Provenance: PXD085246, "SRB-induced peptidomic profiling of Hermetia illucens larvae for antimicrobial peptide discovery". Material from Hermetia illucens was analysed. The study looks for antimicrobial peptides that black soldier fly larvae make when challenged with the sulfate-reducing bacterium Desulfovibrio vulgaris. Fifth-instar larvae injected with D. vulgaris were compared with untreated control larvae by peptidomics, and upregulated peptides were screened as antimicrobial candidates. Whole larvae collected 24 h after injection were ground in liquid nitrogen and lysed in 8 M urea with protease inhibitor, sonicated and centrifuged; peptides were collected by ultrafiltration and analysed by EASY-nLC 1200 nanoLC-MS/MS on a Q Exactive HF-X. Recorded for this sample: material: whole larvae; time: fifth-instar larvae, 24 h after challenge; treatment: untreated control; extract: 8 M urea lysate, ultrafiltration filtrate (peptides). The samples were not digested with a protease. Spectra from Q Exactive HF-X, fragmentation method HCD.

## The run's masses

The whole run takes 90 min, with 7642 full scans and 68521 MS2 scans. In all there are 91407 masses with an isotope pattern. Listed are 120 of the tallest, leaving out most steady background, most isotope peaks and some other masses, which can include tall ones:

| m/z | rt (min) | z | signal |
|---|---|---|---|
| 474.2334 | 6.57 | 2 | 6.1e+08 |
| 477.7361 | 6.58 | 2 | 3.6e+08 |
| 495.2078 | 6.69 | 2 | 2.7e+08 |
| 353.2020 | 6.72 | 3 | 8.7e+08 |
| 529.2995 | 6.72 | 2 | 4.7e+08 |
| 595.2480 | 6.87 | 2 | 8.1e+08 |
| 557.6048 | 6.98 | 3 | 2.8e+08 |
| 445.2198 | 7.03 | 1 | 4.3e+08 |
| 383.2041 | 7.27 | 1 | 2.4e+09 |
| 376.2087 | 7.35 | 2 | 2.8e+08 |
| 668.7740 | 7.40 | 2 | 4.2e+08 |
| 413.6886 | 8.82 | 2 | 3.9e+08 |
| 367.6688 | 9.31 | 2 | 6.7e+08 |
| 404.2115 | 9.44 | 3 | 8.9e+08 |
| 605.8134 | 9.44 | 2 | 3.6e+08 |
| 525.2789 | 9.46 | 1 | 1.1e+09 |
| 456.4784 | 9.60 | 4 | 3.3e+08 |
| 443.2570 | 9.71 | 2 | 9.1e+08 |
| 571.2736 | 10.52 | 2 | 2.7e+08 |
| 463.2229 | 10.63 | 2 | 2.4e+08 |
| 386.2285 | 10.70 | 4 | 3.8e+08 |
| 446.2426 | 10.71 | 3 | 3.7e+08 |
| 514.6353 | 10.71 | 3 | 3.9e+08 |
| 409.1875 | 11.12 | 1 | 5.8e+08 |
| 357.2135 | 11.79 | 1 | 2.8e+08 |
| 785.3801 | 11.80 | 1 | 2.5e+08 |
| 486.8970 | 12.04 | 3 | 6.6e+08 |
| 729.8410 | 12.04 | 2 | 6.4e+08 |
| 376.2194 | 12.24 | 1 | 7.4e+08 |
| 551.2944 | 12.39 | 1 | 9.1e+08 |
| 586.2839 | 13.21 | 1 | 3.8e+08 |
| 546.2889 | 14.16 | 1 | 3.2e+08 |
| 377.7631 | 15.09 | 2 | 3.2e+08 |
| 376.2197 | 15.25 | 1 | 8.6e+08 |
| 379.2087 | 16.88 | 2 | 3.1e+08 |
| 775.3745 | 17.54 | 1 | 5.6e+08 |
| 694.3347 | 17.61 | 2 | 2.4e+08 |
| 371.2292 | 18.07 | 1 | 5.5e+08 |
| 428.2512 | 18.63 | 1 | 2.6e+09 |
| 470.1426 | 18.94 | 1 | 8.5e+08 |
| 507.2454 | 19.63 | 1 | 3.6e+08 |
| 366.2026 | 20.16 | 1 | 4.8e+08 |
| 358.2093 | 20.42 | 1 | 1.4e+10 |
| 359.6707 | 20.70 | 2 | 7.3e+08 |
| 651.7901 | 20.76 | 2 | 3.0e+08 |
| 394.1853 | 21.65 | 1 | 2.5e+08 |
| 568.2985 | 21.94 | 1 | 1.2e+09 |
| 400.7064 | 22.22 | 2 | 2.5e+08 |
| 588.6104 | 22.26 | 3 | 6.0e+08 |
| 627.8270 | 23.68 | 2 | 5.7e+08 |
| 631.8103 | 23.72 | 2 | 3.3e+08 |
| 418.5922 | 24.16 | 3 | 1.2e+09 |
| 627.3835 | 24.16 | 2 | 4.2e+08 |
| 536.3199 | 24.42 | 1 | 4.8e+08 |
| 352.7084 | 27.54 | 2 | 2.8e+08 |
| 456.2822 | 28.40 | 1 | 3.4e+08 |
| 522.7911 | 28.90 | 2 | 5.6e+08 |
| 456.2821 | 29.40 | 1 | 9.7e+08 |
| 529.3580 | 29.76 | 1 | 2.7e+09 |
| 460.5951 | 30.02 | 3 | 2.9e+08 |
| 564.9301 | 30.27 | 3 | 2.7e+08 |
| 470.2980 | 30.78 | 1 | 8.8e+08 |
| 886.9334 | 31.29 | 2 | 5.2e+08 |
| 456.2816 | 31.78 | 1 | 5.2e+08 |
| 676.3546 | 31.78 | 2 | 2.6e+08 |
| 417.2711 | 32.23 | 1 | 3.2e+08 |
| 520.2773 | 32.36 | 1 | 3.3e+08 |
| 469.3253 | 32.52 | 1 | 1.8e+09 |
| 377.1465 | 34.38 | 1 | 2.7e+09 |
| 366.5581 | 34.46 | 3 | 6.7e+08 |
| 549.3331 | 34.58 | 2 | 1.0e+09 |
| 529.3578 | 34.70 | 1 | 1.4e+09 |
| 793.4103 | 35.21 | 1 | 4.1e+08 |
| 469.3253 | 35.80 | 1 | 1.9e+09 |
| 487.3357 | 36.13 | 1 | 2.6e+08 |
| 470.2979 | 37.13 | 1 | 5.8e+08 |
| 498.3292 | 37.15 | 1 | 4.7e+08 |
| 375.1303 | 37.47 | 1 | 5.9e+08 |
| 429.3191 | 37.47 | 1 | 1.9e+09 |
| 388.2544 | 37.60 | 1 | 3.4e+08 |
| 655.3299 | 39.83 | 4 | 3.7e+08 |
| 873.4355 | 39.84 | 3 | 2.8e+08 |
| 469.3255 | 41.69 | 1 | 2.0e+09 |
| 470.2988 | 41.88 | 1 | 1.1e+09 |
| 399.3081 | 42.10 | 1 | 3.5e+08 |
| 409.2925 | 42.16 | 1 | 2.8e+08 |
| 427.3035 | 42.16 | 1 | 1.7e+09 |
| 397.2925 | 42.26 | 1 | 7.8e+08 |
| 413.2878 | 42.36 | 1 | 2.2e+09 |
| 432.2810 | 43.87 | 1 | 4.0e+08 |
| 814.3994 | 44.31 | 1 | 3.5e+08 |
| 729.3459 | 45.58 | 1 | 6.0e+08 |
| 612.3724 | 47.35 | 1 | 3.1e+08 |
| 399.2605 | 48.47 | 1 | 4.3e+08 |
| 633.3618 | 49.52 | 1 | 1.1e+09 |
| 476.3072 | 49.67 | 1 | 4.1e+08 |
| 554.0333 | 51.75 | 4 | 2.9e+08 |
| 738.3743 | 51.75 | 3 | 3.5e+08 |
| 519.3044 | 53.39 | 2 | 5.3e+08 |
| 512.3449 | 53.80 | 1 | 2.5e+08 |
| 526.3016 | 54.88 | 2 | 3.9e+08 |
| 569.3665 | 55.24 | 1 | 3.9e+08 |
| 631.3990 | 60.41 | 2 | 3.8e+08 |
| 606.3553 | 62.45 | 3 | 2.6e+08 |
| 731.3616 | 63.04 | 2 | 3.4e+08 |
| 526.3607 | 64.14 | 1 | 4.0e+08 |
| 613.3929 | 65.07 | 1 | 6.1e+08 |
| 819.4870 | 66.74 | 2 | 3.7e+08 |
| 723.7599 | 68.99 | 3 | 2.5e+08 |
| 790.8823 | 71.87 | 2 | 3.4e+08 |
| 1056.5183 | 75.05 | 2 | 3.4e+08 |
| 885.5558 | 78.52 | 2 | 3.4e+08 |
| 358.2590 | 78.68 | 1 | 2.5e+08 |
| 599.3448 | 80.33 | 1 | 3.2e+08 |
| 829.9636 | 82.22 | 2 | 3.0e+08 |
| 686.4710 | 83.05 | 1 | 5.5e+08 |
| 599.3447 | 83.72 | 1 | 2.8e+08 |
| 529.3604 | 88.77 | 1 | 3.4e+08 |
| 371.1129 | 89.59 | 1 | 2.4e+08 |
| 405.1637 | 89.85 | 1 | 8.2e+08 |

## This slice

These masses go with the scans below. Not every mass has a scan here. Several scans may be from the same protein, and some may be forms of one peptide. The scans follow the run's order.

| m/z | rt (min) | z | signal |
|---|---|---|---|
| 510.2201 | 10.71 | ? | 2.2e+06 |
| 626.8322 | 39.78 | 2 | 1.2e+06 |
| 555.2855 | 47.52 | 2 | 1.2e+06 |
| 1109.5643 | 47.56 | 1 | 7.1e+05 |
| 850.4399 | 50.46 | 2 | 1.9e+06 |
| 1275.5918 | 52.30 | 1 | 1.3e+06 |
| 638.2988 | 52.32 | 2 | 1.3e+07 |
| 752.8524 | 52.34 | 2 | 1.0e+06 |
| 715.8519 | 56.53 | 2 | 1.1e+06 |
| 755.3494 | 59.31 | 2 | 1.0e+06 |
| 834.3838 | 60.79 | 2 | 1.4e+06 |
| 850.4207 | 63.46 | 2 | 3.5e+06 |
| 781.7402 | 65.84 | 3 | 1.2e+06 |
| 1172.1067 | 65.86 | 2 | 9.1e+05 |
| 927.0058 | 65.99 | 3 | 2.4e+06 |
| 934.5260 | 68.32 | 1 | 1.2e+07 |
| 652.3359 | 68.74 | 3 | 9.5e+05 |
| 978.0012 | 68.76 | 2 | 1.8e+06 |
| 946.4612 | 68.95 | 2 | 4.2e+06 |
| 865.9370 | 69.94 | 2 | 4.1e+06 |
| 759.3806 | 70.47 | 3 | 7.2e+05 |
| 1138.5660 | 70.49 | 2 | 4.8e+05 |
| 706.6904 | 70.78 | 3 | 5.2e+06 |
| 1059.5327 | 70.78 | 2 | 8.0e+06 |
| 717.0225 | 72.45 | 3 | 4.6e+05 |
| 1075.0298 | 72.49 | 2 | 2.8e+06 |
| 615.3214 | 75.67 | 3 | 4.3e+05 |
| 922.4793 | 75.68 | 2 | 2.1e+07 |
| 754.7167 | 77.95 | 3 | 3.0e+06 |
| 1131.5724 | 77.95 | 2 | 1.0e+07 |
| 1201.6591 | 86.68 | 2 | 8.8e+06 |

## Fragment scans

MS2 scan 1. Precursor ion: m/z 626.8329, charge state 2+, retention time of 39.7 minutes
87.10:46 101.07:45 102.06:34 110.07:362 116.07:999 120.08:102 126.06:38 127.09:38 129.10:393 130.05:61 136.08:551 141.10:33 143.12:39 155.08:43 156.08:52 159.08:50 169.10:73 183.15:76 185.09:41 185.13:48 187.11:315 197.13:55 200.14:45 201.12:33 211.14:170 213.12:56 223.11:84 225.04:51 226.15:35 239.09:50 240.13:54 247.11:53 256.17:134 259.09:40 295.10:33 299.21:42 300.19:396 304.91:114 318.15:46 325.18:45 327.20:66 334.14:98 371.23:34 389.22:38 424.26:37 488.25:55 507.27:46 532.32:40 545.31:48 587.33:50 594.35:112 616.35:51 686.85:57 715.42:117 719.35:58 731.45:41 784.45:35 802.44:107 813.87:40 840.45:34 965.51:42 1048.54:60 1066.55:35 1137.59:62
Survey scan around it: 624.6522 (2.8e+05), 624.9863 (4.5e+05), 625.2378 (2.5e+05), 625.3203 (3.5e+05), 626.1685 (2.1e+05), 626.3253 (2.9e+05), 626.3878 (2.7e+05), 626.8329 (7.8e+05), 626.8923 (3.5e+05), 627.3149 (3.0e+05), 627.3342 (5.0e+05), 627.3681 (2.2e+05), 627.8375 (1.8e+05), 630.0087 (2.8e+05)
Identified fragments: 116.07: y1, 187.11: y2, 226.15: b2, 389.22: b3, 545.31: b5, 616.35: b6, 715.42: b7, 802.44: b8, 965.51: b9, 1066.55: b10, 1137.59: b11, 169.10: y2-H2O, 784.45: b8-H2O, 1048.54: b10-H2O, 318.15: internal PYG, 327.20: internal GVAV, 488.25: internal PYGVA, 136.08: Y immonium
Call: KPYGVAVSYTAP [99%]

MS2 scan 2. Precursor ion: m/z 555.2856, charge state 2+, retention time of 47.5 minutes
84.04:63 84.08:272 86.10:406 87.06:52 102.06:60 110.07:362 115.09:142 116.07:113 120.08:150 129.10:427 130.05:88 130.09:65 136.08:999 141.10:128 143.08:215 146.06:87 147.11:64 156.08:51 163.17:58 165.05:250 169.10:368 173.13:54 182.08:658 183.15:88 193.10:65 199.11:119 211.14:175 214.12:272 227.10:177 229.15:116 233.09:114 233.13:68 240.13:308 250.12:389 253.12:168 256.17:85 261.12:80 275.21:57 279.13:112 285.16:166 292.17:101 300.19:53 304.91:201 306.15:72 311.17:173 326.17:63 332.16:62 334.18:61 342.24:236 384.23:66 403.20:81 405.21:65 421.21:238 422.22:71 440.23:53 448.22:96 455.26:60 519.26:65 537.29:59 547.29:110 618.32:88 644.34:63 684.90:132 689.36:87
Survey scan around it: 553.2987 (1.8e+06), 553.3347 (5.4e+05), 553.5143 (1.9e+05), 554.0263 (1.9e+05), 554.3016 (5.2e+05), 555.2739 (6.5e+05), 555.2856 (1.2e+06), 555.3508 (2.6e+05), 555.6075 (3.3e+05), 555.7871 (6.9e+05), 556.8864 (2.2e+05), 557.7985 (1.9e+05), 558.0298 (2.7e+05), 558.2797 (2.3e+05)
Identified fragments: 182.08: y1, 253.12: y2, 421.21: y4, 143.08: b2, 214.12: b3, 285.16: b4, 448.22: b5, 547.29: b6, 618.32: b7, 689.36: b8, 306.15: y3-H2O, 403.20: y4-H2O, 115.09: a2, 240.13: internal AAP, 311.17: internal AAPA, 405.21: internal AAYV, 136.08: Y immonium
Call: AAAAYVAAPAAY [99%]

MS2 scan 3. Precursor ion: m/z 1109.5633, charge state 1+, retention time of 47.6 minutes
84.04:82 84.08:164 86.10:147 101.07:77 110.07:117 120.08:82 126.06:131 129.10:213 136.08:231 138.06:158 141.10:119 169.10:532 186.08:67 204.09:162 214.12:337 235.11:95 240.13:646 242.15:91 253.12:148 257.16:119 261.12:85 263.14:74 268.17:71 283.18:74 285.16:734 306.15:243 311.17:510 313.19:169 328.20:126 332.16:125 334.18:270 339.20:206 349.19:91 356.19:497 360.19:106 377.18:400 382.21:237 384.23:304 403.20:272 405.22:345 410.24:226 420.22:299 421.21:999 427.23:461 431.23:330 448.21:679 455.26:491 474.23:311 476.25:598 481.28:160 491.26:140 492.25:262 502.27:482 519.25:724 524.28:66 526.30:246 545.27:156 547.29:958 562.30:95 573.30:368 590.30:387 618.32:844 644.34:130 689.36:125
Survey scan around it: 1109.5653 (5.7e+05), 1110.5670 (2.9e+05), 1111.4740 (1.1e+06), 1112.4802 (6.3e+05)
Same neutral mass as scan 2, at another charge and at about the same time. Shared peaks include that scan's b3, b4, b5, b6, b7, b8, y2 and y4.
Identified fragments: 253.12: y2, 421.21: y4, 492.25: y5, 214.12: b3, 285.16: b4, 448.21: b5, 547.29: b6, 618.32: b7, 689.36: b8, 235.11: y2-H2O, 306.15: y3-H2O, 403.20: y4-H2O, 257.16: a4, 420.22: a5, 240.13: internal AAP, 242.15: internal VAA, 311.17: internal AAPA, 334.18: internal AYV, 339.20: internal VAAP, 405.22: internal AAYV, 136.08: Y immonium
Call: AAAAYVAAPAAY [99%]

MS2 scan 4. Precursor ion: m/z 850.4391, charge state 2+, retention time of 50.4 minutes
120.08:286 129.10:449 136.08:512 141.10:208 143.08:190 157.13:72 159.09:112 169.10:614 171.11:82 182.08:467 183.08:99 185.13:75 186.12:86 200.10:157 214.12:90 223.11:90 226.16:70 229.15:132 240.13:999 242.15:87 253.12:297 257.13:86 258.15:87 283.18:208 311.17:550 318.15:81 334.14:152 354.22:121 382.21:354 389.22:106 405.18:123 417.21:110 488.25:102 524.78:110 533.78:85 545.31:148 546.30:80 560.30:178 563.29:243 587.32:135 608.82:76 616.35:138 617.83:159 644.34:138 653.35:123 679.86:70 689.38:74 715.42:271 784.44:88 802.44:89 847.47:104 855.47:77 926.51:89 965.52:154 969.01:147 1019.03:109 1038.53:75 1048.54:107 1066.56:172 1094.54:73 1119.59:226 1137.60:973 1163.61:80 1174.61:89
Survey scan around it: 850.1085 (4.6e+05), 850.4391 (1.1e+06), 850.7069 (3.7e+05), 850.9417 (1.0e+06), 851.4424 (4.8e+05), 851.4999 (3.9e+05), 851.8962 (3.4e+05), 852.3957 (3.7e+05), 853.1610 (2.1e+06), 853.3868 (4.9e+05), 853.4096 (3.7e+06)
Relative to scan 1, this peptide measures about 447.21 Da heavier. The peaks in common include that scan's b2, b3, b5, b6, b7, b8, b10 and b11. Shifted by that mass: scan 1's y1 to 563.29 (y6 here).
Identified fragments: 182.08: y1, 253.12: y2, 563.29: y6, 226.16: b2, 389.22: b3, 545.31: b5, 616.35: b6, 715.42: b7, 802.44: b8, 1066.56: b10, 533.78: b10^2, 1137.60: b11, 617.83: b12^2, 653.35: b13^2, 784.44: b8-H2O, 1048.54: b10-H2O, 524.78: b10-H2O^2, 1119.59: b11-H2O, 560.30: b11-H2O^2, 608.82: b12-H2O^2, 644.34: b13-H2O^2, 679.86: b14-H2O^2, 141.10: internal AP-CO, 143.08: internal AA, 169.10: internal AP, 171.11: internal VA, 214.12: internal AAA, 240.13: internal APA, 258.15: internal AVS, 311.17: internal APAA, 318.15: internal PYG, 382.21: internal PAAAA, 417.21: internal PYGV, 488.25: internal PYGVA, 587.32: internal PYGVAV, 136.08: Y immonium
Call: KPYGVAVSYTAPAAAAY [99%]

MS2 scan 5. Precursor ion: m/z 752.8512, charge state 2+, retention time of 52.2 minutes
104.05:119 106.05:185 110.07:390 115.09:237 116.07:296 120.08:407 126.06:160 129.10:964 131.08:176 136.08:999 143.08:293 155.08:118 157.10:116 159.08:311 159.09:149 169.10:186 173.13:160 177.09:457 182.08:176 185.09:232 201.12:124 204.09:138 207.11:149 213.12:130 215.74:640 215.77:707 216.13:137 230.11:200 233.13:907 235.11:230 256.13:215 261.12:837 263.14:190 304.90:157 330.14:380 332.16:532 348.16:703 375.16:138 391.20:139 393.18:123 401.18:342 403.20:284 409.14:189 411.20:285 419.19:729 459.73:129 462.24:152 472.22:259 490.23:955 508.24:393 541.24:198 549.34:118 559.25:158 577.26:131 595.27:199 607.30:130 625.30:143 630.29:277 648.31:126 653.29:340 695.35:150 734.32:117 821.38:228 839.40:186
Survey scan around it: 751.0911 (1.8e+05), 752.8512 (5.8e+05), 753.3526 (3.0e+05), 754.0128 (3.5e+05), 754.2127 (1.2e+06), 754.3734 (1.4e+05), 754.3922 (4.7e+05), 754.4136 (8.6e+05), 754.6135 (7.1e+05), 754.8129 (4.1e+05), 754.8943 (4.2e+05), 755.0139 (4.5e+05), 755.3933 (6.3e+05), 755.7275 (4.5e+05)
Identified fragments: 106.05: y1, 177.09: y2, 411.20: y4, 508.24: y5, 595.27: y6, 159.08: b2, 256.13: b3, 419.19: b4, 577.26: b6, 648.31: b7, 230.11: y3-H2O, 393.18: y4-H2O, 490.23: y5-H2O, 839.40: y8-H2O, 401.18: b4-H2O, 559.25: b6-H2O, 630.29: b7-H2O, 131.08: a2, 391.20: a4, 330.14: internal PYS-H2O, 332.16: internal APY, 348.16: internal PYS, 403.20: internal PYAA, 653.29: internal PYSAAY, 136.08: Y immonium
Call: SAPYSAAYVSPYAAS [98%]

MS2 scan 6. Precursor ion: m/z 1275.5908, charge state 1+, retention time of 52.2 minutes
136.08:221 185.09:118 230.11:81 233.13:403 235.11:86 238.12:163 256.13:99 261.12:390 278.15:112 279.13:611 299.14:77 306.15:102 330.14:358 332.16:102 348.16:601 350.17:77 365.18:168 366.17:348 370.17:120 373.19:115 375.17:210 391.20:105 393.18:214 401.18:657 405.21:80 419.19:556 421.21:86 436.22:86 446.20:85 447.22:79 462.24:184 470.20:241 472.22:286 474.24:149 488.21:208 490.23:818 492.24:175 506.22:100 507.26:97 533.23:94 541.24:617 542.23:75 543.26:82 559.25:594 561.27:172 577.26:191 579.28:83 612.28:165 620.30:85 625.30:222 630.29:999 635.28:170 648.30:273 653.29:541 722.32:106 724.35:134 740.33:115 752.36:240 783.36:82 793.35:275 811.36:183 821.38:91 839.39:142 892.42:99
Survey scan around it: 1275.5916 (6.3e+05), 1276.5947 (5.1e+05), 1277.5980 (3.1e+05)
Relative to scan 5, this peptide measures about 229.10 Da lighter. Shared peaks include scan 5's b3, b4, b6 and b7. Moved by the same mass: that scan's y5 to 279.13 (y2 here), y6 to 366.17 (y3 here).
Identified fragments: 279.13: y2, 366.17: y3, 256.13: b3, 419.19: b4, 506.22: b5, 577.26: b6, 648.30: b7, 811.36: b8, 261.12: y2-H2O, 348.16: y3-H2O, 447.22: y4-H2O, 752.36: y7-H2O, 839.39: y8-H2O, 559.25: b6-H2O, 630.29: b7-H2O, 793.35: b8-H2O, 892.42: b9-H2O, 391.20: a4, 620.30: a7, 783.36: a8, 230.11: internal SAA, 306.15: internal AAY, 332.16: internal APY, 350.17: internal YVS, 393.18: internal YSAA, 405.21: internal AAYV, 490.23: internal PYSAA, 653.29: internal PYSAAY, 136.08: Y immonium
Call: SAPYSAAYVSPY [99%]

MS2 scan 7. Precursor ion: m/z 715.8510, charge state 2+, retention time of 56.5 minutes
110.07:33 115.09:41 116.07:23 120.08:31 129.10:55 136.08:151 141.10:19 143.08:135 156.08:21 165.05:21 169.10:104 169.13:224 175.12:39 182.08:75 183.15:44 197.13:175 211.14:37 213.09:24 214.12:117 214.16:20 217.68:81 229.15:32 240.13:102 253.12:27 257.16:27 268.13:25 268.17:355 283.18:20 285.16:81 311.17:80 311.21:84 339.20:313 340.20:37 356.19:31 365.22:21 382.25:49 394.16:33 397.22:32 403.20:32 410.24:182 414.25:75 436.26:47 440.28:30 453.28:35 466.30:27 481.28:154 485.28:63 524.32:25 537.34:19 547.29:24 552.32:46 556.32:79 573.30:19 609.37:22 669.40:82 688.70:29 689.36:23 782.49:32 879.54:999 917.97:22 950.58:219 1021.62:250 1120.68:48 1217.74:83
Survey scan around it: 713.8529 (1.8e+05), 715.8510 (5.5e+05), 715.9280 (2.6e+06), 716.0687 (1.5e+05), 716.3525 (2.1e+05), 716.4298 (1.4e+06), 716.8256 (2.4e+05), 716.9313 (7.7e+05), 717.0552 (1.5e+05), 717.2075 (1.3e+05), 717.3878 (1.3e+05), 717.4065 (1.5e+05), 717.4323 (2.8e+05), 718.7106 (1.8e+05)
Against scan 2, this peptide measures about 321.13 Da heavier. The peaks in common include scan 2's b2, b3, b4, b6, b8, y1 and y2.
Identified fragments: 182.08: y1, 253.12: y2, 143.08: b2, 214.12: b3, 285.16: b4, 547.29: b6, 689.36: b8, 115.09: a2, 257.16: a4, 136.08: Y immonium
Call: AAAAYVAAPAAYSAY [90%]

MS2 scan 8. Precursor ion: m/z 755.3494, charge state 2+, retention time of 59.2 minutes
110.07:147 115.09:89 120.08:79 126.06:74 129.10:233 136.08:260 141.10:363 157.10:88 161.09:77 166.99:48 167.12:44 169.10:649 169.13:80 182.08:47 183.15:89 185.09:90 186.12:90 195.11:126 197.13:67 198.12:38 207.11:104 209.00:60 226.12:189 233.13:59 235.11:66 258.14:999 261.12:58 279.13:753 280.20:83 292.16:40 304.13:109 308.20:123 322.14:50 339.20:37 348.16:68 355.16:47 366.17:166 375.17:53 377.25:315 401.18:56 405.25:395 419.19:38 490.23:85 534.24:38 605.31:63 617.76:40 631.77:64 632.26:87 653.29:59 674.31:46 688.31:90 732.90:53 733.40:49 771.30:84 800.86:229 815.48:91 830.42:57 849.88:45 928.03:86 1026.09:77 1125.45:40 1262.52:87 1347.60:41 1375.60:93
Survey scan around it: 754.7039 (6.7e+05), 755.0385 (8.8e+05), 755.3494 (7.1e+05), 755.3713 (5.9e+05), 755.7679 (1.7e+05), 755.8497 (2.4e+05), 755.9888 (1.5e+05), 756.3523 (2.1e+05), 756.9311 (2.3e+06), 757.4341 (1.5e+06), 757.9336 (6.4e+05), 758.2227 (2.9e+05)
Relative to scan 6, this peptide measures about 234.10 Da heavier. Shared peaks include scan 6's y2 and y3. Shifted by that mass: scan 6's b3 to 490.23 (b5 here), b4 to 653.29 (b6 here).
Identified fragments: 182.08: y1, 279.13: y2, 366.17: y3, 235.11: b2, 322.14: b3, 490.23: b5, 653.29: b6, 261.12: y2-H2O, 348.16: y3-H2O, 304.13: b3-H2O, 375.17: b4-H2O, 207.11: a2, 419.19: internal YSAP, 136.08: Y immonium
Call: AYSAPYSAAYVSPY [98%]

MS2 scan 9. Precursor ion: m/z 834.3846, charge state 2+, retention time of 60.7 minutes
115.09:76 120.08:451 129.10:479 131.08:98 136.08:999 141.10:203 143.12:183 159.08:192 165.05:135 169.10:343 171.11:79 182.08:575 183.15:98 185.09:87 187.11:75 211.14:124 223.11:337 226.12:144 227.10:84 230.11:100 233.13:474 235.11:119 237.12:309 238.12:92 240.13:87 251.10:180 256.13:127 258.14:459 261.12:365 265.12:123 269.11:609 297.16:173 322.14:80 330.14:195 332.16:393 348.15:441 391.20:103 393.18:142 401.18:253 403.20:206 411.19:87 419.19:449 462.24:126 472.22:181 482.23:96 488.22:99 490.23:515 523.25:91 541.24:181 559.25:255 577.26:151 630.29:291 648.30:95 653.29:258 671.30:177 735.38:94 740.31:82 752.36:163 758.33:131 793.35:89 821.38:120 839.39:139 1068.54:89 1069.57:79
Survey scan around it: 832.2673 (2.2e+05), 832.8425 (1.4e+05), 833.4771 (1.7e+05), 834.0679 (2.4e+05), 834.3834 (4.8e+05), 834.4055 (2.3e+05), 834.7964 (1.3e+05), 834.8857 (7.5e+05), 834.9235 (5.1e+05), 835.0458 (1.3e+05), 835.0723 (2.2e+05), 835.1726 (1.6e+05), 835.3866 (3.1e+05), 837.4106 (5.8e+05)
Against scan 5, this peptide measures about 163.07 Da heavier. The peaks in common include scan 5's b2, b3, b4, b6 and b7. Moved by the same mass: that scan's y1 to 269.11 (y2 here), y5 to 671.30 (y6 here), y6 to 758.33 (y7 here).
Identified fragments: 182.08: y1, 269.11: y2, 671.30: y6, 758.33: y7, 159.08: b2, 256.13: b3, 419.19: b4, 577.26: b6, 648.30: b7, 251.10: y2-H2O, 322.14: y3-H2O, 393.18: y4-H2O, 653.29: y6-H2O, 839.39: y8-H2O, 238.12: b3-H2O, 401.18: b4-H2O, 488.22: b5-H2O, 559.25: b6-H2O, 630.29: b7-H2O, 793.35: b8-H2O, 131.08: a2, 391.20: a4, 141.10: internal AP-CO, 169.10: internal AP, 185.09: internal SP, 187.11: internal VS, 230.11: internal SAA, 233.13: internal PY-CO, 235.11: internal AY, 261.12: internal PY, 330.14: internal PYS-H2O, 332.16: internal APY, 348.15: internal PYS, 403.20: internal PYAA, 490.23: internal PYSAA, 136.08: Y immonium
Call: SAPYSAAYVSPYAASY [98%]

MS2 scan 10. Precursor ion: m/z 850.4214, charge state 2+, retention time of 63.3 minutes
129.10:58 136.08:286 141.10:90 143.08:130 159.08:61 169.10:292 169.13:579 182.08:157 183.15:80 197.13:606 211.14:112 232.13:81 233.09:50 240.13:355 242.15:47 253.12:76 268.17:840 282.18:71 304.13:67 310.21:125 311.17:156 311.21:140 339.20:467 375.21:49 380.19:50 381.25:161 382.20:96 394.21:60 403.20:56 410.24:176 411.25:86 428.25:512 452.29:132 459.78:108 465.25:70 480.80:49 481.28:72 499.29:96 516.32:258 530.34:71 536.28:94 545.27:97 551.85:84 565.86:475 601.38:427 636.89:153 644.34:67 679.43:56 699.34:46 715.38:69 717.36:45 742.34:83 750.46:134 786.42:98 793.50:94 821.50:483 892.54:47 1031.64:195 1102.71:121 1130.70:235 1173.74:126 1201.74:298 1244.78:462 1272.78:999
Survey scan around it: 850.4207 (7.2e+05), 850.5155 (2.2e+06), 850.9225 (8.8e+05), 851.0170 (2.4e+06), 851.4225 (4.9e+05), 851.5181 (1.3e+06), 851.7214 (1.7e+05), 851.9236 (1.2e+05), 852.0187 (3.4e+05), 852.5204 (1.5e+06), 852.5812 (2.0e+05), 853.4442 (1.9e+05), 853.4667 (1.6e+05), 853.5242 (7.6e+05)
Identified fragments: 169.10: b2, 240.13: b3, 311.17: b4, 545.27: b6, 644.34: b7, 715.38: b8, 786.42: b9, 141.10: a2, 136.08: Y immonium
Call: PAAAAYVAAPAAYSAYTA [60%]; or TAPAAAAYVAAPAAYSAY [10%]

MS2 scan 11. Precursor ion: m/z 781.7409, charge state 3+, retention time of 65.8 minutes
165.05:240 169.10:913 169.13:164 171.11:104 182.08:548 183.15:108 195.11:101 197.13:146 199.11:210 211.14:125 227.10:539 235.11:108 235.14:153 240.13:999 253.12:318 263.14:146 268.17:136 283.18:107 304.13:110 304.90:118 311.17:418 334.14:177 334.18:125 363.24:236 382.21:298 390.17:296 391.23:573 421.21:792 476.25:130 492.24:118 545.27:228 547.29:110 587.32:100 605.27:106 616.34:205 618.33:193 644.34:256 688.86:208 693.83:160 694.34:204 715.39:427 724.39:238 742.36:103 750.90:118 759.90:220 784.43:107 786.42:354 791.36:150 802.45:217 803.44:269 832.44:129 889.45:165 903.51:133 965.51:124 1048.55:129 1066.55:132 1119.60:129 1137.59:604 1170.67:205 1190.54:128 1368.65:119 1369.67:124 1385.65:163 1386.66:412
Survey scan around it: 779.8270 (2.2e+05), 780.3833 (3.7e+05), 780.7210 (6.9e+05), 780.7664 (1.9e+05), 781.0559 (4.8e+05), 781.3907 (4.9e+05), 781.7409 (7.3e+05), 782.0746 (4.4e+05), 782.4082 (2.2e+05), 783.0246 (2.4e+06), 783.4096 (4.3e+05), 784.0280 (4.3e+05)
Compared with scan 4, this peptide measures about 643.34 Da heavier. The peaks in common include that scan's b8, b10, b11, y1 and y2.
Identified fragments: 182.08: y1, 253.12: y2, 421.21: y4, 492.24: y5, 195.11: b3^2, 802.45: b8, 965.51: b9, 1066.55: b10, 1137.59: b11, 688.86: b14^2, 724.39: b15^2, 759.90: b16^2, 235.11: y2-H2O, 784.43: b8-H2O, 1048.55: b10-H2O, 644.34: b13-H2O^2, 750.90: b16-H2O^2, 240.13: internal APA, 311.17: internal APAA, 334.18: internal AYV, 382.21: internal PAAAA, 545.27: internal PAAAAY, 587.32: internal PYGVAV
Call: KPYGVAVSYTAPAAAAYVAAPAAY [99%]

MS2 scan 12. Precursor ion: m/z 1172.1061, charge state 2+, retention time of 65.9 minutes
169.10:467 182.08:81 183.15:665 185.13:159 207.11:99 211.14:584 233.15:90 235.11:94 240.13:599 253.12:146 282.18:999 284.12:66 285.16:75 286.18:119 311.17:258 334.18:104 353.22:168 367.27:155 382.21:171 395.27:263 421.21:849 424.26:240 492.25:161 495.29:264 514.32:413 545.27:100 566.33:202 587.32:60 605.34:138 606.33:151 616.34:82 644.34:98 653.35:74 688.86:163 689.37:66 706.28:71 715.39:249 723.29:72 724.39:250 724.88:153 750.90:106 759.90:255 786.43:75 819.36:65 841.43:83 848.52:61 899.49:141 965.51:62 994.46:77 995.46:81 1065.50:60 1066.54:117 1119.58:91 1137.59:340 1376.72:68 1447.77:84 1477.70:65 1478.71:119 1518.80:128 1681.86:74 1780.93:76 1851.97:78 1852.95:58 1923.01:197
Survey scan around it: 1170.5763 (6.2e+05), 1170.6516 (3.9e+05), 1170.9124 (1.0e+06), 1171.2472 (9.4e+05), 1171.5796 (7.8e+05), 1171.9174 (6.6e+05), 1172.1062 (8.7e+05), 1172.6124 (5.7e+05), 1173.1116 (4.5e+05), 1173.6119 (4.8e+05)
Same neutral mass as scan 11, in a different charge state and at about the same time. The peaks in common include that scan's b11, b14^2, b15^2, b16^2, y1, y2, y4 and y5.
Identified fragments: 182.08: y1, 253.12: y2, 421.21: y4, 492.25: y5, 616.34: b6, 965.51: b9, 1137.59: b11, 653.35: b13^2, 1376.72: b14, 688.86: b14^2, 1447.77: b15, 724.39: b15^2, 1518.80: b16, 759.90: b16^2, 1681.86: b17, 841.43: b17^2, 1780.93: b18, 1851.97: b19, 1923.01: b20, 235.11: y2-H2O, 1119.58: b11-H2O, 644.34: b13-H2O^2, 750.90: b16-H2O^2, 240.13: internal APA, 285.16: internal AAAA, 311.17: internal APAA, 334.18: internal AYV, 382.21: internal PAAAA, 545.27: internal PAAAAY, 587.32: internal PYGVAV
Call: KPYGVAVSYTAPAAAAYVAAPAAY [98%]

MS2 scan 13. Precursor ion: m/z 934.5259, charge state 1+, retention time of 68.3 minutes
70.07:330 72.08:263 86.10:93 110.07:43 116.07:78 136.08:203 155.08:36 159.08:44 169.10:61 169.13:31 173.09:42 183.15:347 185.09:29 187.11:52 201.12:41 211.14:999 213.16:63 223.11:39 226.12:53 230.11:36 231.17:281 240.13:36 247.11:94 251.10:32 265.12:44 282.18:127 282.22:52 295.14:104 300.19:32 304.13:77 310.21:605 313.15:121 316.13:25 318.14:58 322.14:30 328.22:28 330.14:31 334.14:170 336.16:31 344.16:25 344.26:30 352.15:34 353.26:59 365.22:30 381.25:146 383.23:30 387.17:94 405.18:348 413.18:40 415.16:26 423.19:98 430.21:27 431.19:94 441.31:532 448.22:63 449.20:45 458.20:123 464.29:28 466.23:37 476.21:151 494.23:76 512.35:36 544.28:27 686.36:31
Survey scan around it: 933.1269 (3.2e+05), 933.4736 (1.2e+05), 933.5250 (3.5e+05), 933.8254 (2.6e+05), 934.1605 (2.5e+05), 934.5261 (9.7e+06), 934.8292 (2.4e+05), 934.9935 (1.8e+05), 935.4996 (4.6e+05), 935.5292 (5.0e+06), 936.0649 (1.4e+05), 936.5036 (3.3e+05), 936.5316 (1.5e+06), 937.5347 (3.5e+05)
Identified fragments: 231.17: y2, 344.26: y3, 441.31: y4, 512.35: y5, 159.08: b2, 322.14: b3, 423.19: b4, 494.23: b5, 213.16: y2-H2O, 405.18: b4-H2O, 476.21: b5-H2O, 686.36: b7-H2O, 466.23: a5, 282.18: internal APL, 310.21: internal PLV, 318.14: internal YTA-H2O, 334.14: internal SYT-H2O, 336.16: internal YTA, 352.15: internal SYT, 381.25: internal APLV, 383.23: internal TAPL, 70.07: P immonium, 72.08: V immonium, 86.10: L/I immonium, 136.08: Y immonium
Call: ASYTAPLVL [99%]

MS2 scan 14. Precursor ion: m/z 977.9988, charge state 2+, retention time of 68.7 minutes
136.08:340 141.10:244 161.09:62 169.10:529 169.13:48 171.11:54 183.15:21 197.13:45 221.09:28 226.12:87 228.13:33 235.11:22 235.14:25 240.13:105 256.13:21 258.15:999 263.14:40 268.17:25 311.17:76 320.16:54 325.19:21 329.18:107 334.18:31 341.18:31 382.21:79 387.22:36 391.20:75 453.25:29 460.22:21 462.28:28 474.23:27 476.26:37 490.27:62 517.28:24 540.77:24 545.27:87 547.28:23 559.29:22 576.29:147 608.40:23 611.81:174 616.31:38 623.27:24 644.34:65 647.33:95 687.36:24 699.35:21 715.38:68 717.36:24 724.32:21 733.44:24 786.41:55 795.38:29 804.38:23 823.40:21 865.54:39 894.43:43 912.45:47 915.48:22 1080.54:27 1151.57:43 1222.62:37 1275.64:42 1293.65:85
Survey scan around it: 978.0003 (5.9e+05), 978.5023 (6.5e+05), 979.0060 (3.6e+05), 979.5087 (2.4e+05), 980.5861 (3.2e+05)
Identified fragments: 161.09: y2, 258.15: y3, 329.18: y4, 221.09: b2, 320.16: b3, 391.20: b4, 490.27: b5, 912.45: b9, 1080.54: b11, 1151.57: b12, 1222.62: b13, 1293.65: b14, 240.13: y3-H2O, 311.17: y4-H2O, 559.29: b6-H2O, 823.40: b8-H2O, 894.43: b9-H2O, 1275.64: b14-H2O, 141.10: internal AP-CO, 169.10: internal AP, 171.11: internal VA, 228.13: internal GVA, 235.11: internal AY, 235.14: internal YV-CO, 263.14: internal YV, 334.18: internal AYV, 341.18: internal TAPA, 382.21: internal PAAAA, 545.27: internal PAAAAY, 136.08: Y immonium
Call: YGVAVSYTAPAAAAYVAAPAA [99%]

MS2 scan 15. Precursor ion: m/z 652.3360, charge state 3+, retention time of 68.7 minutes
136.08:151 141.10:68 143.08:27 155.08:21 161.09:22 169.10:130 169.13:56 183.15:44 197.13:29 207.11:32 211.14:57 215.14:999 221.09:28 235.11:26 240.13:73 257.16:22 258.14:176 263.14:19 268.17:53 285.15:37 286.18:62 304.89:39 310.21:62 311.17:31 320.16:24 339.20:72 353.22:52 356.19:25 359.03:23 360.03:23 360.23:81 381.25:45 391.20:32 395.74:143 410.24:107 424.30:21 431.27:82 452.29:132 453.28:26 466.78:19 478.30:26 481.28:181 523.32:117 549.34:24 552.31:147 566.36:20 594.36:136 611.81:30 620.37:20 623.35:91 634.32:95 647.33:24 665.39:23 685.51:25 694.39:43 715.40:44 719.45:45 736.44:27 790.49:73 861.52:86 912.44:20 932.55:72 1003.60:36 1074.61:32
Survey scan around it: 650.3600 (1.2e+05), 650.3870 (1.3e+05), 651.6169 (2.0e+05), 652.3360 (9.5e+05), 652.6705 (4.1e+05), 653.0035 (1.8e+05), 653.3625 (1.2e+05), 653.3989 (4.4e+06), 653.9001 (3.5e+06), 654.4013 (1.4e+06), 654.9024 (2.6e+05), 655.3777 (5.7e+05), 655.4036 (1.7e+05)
The same neutral mass as scan 14, in a different charge state and at about the same time. The peaks in common include scan 14's b2, b3, b4, b9, y2 and y3.
Identified fragments: 161.09: y2, 258.14: y3, 221.09: b2, 320.16: b3, 391.20: b4, 912.44: b9, 143.08: y2-H2O, 240.13: y3-H2O, 311.17: y4-H2O, 136.08: Y immonium
Call: YGVAVSYTAPAAAAYVAAPAA [90%]

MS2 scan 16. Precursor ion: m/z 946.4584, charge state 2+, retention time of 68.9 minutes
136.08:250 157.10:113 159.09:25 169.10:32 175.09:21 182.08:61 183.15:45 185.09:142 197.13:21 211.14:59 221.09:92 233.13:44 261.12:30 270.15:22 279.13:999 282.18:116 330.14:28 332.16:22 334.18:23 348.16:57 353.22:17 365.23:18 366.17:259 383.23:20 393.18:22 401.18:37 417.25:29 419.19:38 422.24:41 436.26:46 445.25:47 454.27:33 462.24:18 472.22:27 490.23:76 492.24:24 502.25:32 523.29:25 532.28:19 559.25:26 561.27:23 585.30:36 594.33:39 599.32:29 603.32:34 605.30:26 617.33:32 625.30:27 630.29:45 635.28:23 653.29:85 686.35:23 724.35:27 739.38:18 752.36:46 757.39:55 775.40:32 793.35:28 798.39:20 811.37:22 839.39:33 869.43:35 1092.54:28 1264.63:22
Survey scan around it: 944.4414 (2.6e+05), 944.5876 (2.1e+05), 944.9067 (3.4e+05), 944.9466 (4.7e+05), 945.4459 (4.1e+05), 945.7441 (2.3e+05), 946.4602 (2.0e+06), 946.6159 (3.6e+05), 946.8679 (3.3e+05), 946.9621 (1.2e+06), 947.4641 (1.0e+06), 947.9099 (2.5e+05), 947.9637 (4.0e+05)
Compared with scan 8, the neutral mass is about 382.22 Da heavier. Shared peaks include that scan's y1, y2 and y3. Shifted by that mass: that scan's b2 to 617.33 (b6 here).
Identified fragments: 182.08: y1, 279.13: y2, 366.17: y3, 270.15: b3, 383.23: b4, 454.27: b5, 617.33: b6, 775.40: b8, 1264.63: b13, 261.12: y2-H2O, 348.16: y3-H2O, 752.36: y7-H2O, 839.39: y8-H2O, 436.26: b5-H2O, 599.32: b6-H2O, 686.35: b7-H2O, 757.39: b8-H2O, 157.10: internal SP-CO, 169.10: internal AP, 183.15: internal PL-CO, 185.09: internal SP, 211.14: internal PL, 282.18: internal APL, 332.16: internal APY, 334.18: internal AYV, 353.22: internal APLA, 393.18: internal AYSA, 419.19: internal YSAP, 445.25: internal PLAY, 490.23: internal PYSAA, 532.28: internal PLAYS, 603.32: internal PLAYSA, 653.29: internal PYSAAY, 136.08: Y immonium
Call: TAPLAYSAPYSAAYVSPY [99%]

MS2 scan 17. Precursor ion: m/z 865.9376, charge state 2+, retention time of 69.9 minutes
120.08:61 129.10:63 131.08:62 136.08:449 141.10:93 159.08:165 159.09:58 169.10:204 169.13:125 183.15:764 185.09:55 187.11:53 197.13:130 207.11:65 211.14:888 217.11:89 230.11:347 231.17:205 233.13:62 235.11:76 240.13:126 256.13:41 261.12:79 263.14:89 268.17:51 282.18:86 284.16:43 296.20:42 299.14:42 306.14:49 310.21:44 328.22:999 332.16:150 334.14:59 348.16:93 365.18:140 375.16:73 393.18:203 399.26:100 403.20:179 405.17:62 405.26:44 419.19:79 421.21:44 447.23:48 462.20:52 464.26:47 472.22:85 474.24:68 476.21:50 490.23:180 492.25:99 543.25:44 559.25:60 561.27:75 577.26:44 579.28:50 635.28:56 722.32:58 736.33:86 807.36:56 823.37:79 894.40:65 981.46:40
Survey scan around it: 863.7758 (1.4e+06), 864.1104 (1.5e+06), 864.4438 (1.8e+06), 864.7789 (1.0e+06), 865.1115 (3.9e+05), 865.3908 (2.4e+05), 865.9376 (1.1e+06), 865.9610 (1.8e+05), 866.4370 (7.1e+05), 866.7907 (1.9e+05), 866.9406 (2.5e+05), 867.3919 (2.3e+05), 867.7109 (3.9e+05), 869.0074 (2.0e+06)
Identified fragments: 231.17: y2, 328.22: y3, 399.26: y4, 159.08: b2, 230.11: b3, 393.18: b4, 492.25: b5, 579.28: b6, 310.21: y3-H2O, 375.16: b4-H2O, 474.24: b5-H2O, 561.27: b6-H2O, 131.08: a2, 365.18: a4, 282.18: internal APL, 284.16: internal VSP, 306.14: internal AAY, 332.16: internal PYA, 348.16: internal SPY, 403.20: internal PYAA, 419.19: internal SPYA, 421.21: internal AYVS, 490.23: internal PYAAS, 136.08: Y immonium
Call: SAAYVSPYAASYTAPLV [99%]

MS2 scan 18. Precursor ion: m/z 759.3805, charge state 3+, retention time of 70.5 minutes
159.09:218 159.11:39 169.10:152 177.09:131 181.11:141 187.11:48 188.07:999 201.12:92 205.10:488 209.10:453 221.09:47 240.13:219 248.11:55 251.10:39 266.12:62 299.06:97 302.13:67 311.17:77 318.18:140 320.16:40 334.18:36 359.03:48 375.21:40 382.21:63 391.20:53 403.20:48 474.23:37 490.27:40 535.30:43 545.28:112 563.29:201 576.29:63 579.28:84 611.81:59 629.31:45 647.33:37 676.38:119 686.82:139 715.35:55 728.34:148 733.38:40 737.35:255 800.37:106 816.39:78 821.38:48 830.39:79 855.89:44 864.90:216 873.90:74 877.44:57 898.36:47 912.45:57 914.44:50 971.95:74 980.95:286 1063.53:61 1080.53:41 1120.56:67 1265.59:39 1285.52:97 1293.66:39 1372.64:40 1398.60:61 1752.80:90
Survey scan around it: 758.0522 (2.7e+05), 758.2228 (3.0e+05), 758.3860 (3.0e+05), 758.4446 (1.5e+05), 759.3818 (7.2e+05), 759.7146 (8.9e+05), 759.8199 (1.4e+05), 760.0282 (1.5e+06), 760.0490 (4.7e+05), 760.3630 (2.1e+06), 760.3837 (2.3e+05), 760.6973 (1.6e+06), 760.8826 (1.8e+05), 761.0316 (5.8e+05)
Relative to scan 15, this peptide measures about 321.13 Da heavier. Shared peaks include that scan's b2, b3, b4 and b9. Shifted by that mass: scan 15's y3 to 579.28 (y6 here).
Identified fragments: 177.09: y2, 579.28: y6, 221.09: b2, 320.16: b3, 391.20: b4, 490.27: b5, 912.45: b9, 1080.53: b11, 1293.66: b14
Call: YGVAVSYTAPAAAAYVAAPAAYSA [90%]
Probably mixed in: HAGPTVIGSGWGHDTWSVDLW [z=3] - 205.10: y1, 209.10: b2, 266.12: b3, 318.18: y2, 563.29: b6, 676.38: b7, 1063.53: b11, 1120.56: b12, 1372.64: b14

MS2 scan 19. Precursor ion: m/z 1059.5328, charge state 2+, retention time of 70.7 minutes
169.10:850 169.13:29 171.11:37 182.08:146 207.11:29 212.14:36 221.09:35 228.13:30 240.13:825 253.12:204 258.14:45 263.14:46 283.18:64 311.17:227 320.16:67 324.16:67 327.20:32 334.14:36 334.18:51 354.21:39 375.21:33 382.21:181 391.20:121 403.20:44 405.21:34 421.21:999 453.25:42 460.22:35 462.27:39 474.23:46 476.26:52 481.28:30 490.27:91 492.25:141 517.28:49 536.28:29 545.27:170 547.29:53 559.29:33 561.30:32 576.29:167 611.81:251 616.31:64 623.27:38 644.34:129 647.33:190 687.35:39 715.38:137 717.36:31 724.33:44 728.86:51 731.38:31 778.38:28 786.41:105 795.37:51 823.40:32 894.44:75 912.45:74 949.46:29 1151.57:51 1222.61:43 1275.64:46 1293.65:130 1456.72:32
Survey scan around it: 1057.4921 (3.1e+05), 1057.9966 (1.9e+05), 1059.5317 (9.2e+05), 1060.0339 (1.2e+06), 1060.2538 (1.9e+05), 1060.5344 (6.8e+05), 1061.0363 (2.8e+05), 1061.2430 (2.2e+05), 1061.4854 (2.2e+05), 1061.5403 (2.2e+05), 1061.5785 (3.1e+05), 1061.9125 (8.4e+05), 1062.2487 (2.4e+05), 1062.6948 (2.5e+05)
Compared with scan 18, the neutral mass is about 158.07 Da lighter. Recurring here: that scan's b2, b3, b4, b5, b9 and b14. Moved by the same mass: that scan's y6 to 421.21 (y4 here).
Identified fragments: 182.08: y1, 253.12: y2, 324.16: y3, 421.21: y4, 492.25: y5, 221.09: b2, 320.16: b3, 391.20: b4, 490.27: b5, 912.45: b9, 1151.57: b12, 1222.61: b13, 1293.65: b14, 1456.72: b15, 403.20: y4-H2O, 559.29: b6-H2O, 823.40: b8-H2O, 894.44: b9-H2O, 1275.64: b14-H2O, 228.13: internal GVA, 240.13: internal APA, 258.14: internal AVS, 311.17: internal APAA, 327.20: internal GVAV, 334.18: internal AYV, 382.21: internal PAAAA, 405.21: internal AAYV, 545.27: internal PAAAAY
Call: YGVAVSYTAPAAAAYVAAPAAY [99%]

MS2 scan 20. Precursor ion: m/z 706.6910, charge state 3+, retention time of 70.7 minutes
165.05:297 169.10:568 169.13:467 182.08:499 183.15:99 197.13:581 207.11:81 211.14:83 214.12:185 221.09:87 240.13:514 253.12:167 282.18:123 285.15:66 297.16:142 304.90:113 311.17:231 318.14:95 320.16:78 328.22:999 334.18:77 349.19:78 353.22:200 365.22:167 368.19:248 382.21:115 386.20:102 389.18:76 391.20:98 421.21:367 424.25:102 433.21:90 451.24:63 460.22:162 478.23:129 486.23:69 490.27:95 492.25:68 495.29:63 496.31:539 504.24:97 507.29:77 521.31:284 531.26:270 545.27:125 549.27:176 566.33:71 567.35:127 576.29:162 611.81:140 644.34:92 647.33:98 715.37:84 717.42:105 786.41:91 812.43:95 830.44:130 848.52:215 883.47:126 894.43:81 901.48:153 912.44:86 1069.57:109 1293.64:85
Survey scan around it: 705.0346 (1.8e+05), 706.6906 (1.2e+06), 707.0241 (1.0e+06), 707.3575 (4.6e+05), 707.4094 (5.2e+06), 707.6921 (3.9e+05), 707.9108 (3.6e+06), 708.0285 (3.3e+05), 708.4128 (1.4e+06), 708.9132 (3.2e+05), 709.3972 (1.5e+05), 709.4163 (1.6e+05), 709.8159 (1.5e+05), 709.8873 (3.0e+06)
The same neutral mass as scan 19, at another charge and at about the same time. Recurring here: scan 19's b4, b5, b9, b14, y1, y2, y4 and y5.
Identified fragments: 182.08: y1, 253.12: y2, 421.21: y4, 492.25: y5, 221.09: b2, 320.16: b3, 391.20: b4, 490.27: b5, 912.44: b9, 1293.64: b14, 894.43: b9-H2O
Call: YGVAVSYTAPAAAAYVAAPAAY [90%]

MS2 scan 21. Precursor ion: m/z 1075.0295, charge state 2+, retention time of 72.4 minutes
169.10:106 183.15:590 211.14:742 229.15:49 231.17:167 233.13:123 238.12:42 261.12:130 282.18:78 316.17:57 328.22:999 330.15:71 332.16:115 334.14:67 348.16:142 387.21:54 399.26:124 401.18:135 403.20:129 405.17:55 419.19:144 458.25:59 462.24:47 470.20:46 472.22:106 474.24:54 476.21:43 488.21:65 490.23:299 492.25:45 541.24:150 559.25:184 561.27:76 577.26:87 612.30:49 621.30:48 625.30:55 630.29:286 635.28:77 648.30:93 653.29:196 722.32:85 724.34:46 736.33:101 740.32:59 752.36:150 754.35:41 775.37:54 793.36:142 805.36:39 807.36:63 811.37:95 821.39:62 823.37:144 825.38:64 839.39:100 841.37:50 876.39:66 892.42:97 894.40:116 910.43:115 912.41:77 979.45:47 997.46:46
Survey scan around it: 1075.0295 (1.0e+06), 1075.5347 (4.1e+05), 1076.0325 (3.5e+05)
Compared with scan 17, the neutral mass is about 418.18 Da heavier. The peaks in common include that scan's y2, y3 and y4. Moved by the same mass: that scan's b2 to 577.26 (b6 here), b3 to 648.30 (b7 here), b4 to 811.37 (b8 here), b5 to 910.43 (b9 here), b6 to 997.46 (b10 here).
Identified fragments: 231.17: y2, 328.22: y3, 399.26: y4, 419.19: b4, 577.26: b6, 648.30: b7, 811.37: b8, 910.43: b9, 997.46: b10, 238.12: b3-H2O, 401.18: b4-H2O, 488.21: b5-H2O, 559.25: b6-H2O, 630.29: b7-H2O, 793.36: b8-H2O, 892.42: b9-H2O, 979.45: b10-H2O, 282.18: internal APL, 330.15: internal PYS-H2O, 332.16: internal APY, 348.16: internal PYS, 403.20: internal PYAA, 490.23: internal PYSAA, 653.29: internal PYSAAY
Call: SAPYSAAYVSPYAASYTAPLV [90%]

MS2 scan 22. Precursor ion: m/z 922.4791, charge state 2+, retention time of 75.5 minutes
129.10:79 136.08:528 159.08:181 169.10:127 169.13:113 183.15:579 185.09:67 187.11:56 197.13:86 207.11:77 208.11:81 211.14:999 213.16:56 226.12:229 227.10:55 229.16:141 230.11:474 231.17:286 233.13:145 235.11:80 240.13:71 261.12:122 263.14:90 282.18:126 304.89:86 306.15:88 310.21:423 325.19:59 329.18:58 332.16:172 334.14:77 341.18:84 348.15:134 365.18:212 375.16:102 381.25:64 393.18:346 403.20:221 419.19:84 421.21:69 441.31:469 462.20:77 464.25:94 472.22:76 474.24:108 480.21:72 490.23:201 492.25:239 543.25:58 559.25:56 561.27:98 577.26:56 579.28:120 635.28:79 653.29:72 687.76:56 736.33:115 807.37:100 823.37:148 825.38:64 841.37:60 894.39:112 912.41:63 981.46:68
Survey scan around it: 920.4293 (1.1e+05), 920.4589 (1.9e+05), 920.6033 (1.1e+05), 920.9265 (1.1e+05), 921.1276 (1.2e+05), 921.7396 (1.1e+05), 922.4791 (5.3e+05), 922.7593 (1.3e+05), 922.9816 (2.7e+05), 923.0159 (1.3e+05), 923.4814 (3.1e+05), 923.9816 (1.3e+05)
Compared with scan 17, the neutral mass is about 113.08 Da heavier. The peaks in common include that scan's b2, b3, b4, b5 and b6. Moved by the same mass: scan 17's y3 to 441.31 (y4 here).
Identified fragments: 231.17: y2, 441.31: y4, 159.08: b2, 230.11: b3, 393.18: b4, 492.25: b5, 579.28: b6, 981.46: b10, 213.16: y2-H2O, 375.16: b4-H2O, 474.24: b5-H2O, 561.27: b6-H2O, 365.18: a4, 464.25: a5, 282.18: internal APL, 306.15: internal AAY, 310.21: internal PLV, 332.16: internal PYA, 348.15: internal SPY, 381.25: internal APLV, 403.20: internal PYAA, 419.19: internal SPYA, 421.21: internal AYVS, 490.23: internal PYAAS, 653.29: internal PYAASY, 136.08: Y immonium
Call: SAAYVSPYAASYTAPLVL [90%]

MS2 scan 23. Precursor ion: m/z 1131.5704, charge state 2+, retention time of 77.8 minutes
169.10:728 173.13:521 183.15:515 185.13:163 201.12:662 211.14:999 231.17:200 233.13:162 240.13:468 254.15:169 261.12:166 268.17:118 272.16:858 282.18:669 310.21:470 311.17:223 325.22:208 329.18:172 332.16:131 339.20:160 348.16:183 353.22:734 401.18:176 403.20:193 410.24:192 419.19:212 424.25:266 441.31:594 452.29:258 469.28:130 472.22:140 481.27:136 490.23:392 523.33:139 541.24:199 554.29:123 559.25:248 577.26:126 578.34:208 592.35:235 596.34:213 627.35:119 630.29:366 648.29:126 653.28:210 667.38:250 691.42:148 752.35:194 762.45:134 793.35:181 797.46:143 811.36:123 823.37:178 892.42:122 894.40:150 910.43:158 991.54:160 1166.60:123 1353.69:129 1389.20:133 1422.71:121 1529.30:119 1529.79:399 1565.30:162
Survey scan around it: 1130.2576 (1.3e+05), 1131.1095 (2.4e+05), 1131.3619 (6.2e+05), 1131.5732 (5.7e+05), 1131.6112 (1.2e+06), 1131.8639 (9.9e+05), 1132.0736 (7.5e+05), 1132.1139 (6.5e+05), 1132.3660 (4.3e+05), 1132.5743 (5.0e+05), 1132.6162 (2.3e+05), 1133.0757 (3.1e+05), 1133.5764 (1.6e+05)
Relative to scan 21, this peptide measures about 113.08 Da heavier. Recurring here: that scan's b4, b6, b7, b8 and b9. Shifted by that mass: scan 21's y3 to 441.31 (y4 here).
Identified fragments: 231.17: y2, 441.31: y4, 419.19: b4, 577.26: b6, 648.29: b7, 811.36: b8, 910.43: b9, 401.18: b4-H2O, 559.25: b6-H2O, 630.29: b7-H2O, 793.35: b8-H2O, 892.42: b9-H2O
Call: SAPYSAAYVSPYAASYTAPLVL [80%]; or SAPYASAYVSPYAASYTAPLVL [10%]

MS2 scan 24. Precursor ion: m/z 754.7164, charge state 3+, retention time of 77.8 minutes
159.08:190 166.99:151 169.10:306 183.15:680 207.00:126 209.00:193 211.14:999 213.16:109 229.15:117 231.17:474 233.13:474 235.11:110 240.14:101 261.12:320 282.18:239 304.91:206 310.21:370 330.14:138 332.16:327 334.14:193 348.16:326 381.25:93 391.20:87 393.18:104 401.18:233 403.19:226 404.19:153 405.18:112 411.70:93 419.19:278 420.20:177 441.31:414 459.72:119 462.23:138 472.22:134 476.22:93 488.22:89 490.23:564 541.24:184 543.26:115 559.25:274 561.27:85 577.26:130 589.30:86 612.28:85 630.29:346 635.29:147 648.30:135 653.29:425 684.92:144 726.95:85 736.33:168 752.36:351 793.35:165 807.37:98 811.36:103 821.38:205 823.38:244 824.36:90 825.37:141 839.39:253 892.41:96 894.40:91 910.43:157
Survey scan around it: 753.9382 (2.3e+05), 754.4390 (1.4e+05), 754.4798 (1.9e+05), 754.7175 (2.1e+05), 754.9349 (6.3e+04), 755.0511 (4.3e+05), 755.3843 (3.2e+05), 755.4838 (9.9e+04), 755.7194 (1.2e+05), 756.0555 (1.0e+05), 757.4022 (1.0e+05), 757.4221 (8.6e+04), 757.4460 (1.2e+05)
Against scan 21, the neutral mass is about 113.08 Da heavier. Shared peaks include scan 21's b4, b6, b7, b8 and b9. Shifted by that mass: that scan's y3 to 441.31 (y4 here).
Identified fragments: 231.17: y2, 441.31: y4, 159.08: b2, 419.19: b4, 577.26: b6, 648.30: b7, 811.36: b8, 910.43: b9, 213.16: y2-H2O, 401.18: b4-H2O, 488.22: b5-H2O, 559.25: b6-H2O, 630.29: b7-H2O, 793.35: b8-H2O, 892.41: b9-H2O, 391.20: a4, 282.18: internal APL, 310.21: internal PLV, 330.14: internal PYS-H2O, 332.16: internal APY, 348.16: internal PYS, 381.25: internal APLV, 393.18: internal YSAA, 403.19: internal PYAA, 490.23: internal PYSAA, 653.29: internal PYSAAY
Call: SAPYSAAYVSPYAASYTAPLVL [90%]

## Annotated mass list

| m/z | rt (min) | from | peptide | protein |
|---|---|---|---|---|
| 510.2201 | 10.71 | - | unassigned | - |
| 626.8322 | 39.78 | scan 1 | KPYGVAVSYTAP | Uncharacterized protein (A0A7R8UKU2) |
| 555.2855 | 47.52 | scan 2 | AAAAYVAAPAAY | Uncharacterized protein (A0A7R8UKU2) |
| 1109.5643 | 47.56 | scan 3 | AAAAYVAAPAAY | Uncharacterized protein (A0A7R8UKU2) |
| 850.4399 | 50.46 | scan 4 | KPYGVAVSYTAPAAAAY | Uncharacterized protein (A0A7R8UKU2) |
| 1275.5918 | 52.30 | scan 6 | SAPYSAAYVSPY | Uncharacterized protein (A0A7R8UKU2) |
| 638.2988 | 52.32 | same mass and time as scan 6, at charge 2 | SAPYSAAYVSPY | Uncharacterized protein (A0A7R8UKU2) |
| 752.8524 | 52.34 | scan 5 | SAPYSAAYVSPYAAS | Uncharacterized protein (A0A7R8UKU2) |
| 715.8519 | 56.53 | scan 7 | AAAAYVAAPAAYSAY | Uncharacterized protein (A0A7R8UKU2) |
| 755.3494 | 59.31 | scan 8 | AYSAPYSAAYVSPY | Uncharacterized protein (A0A7R8UKU2) |
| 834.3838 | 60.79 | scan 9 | SAPYSAAYVSPYAASY | Uncharacterized protein (A0A7R8UKU2) |
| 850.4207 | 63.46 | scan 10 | PAAAAYVAAPAAYSAYTA (uncertain) | - |
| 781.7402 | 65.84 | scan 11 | KPYGVAVSYTAPAAAAYVAAPAAY | Uncharacterized protein (A0A7R8UKU2) |
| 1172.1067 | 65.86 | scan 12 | KPYGVAVSYTAPAAAAYVAAPAAY | Uncharacterized protein (A0A7R8UKU2) |
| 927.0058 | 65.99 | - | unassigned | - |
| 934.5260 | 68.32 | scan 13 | ASYTAPLVL | Uncharacterized protein (A0A7R8UKU2) |
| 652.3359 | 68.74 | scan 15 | YGVAVSYTAPAAAAYVAAPAA | Uncharacterized protein (A0A7R8UKU2) |
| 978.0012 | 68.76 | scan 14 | YGVAVSYTAPAAAAYVAAPAA | Uncharacterized protein (A0A7R8UKU2) |
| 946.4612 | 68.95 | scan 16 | TAPLAYSAPYSAAYVSPY | Uncharacterized protein (A0A7R8UKU2) |
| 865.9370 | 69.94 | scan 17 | SAAYVSPYAASYTAPLV | Uncharacterized protein (A0A7R8UKU2) |
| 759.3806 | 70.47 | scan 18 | YGVAVSYTAPAAAAYVAAPAAYSA | Uncharacterized protein (A0A7R8UKU2) |
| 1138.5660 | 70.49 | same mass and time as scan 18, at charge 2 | YGVAVSYTAPAAAAYVAAPAAYSA | Uncharacterized protein (A0A7R8UKU2) |
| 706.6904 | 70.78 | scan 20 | YGVAVSYTAPAAAAYVAAPAAY | Uncharacterized protein (A0A7R8UKU2) |
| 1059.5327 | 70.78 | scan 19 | YGVAVSYTAPAAAAYVAAPAAY | Uncharacterized protein (A0A7R8UKU2) |
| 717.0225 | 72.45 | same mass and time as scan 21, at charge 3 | SAPYSAAYVSPYAASYTAPLV | Uncharacterized protein (A0A7R8UKU2) |
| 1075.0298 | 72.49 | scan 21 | SAPYSAAYVSPYAASYTAPLV | Uncharacterized protein (A0A7R8UKU2) |
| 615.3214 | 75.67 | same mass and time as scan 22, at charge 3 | SAAYVSPYAASYTAPLVL | Uncharacterized protein (A0A7R8UKU2) |
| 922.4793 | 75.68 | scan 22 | SAAYVSPYAASYTAPLVL | Uncharacterized protein (A0A7R8UKU2) |
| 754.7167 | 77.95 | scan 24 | SAPYSAAYVSPYAASYTAPLVL | Uncharacterized protein (A0A7R8UKU2) |
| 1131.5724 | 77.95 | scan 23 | SAPYSAAYVSPYAASYTAPLVL (uncertain) | Uncharacterized protein (A0A7R8UKU2), if the peptide is right |
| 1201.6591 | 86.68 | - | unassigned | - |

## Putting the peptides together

- Scans 1, 2, 3, 4, 5, 6, 7, 8, 9, 11, 12, 13, 14, 15, 16, 17, 18, 19, 20, 21, 22 and 24: 18 peptides of Uncharacterized protein (HERILL_LOCUS5702, A0A7R8UKU2). These scans cover residues 19-73 of its 73 residues. Scan 23 may belong here too.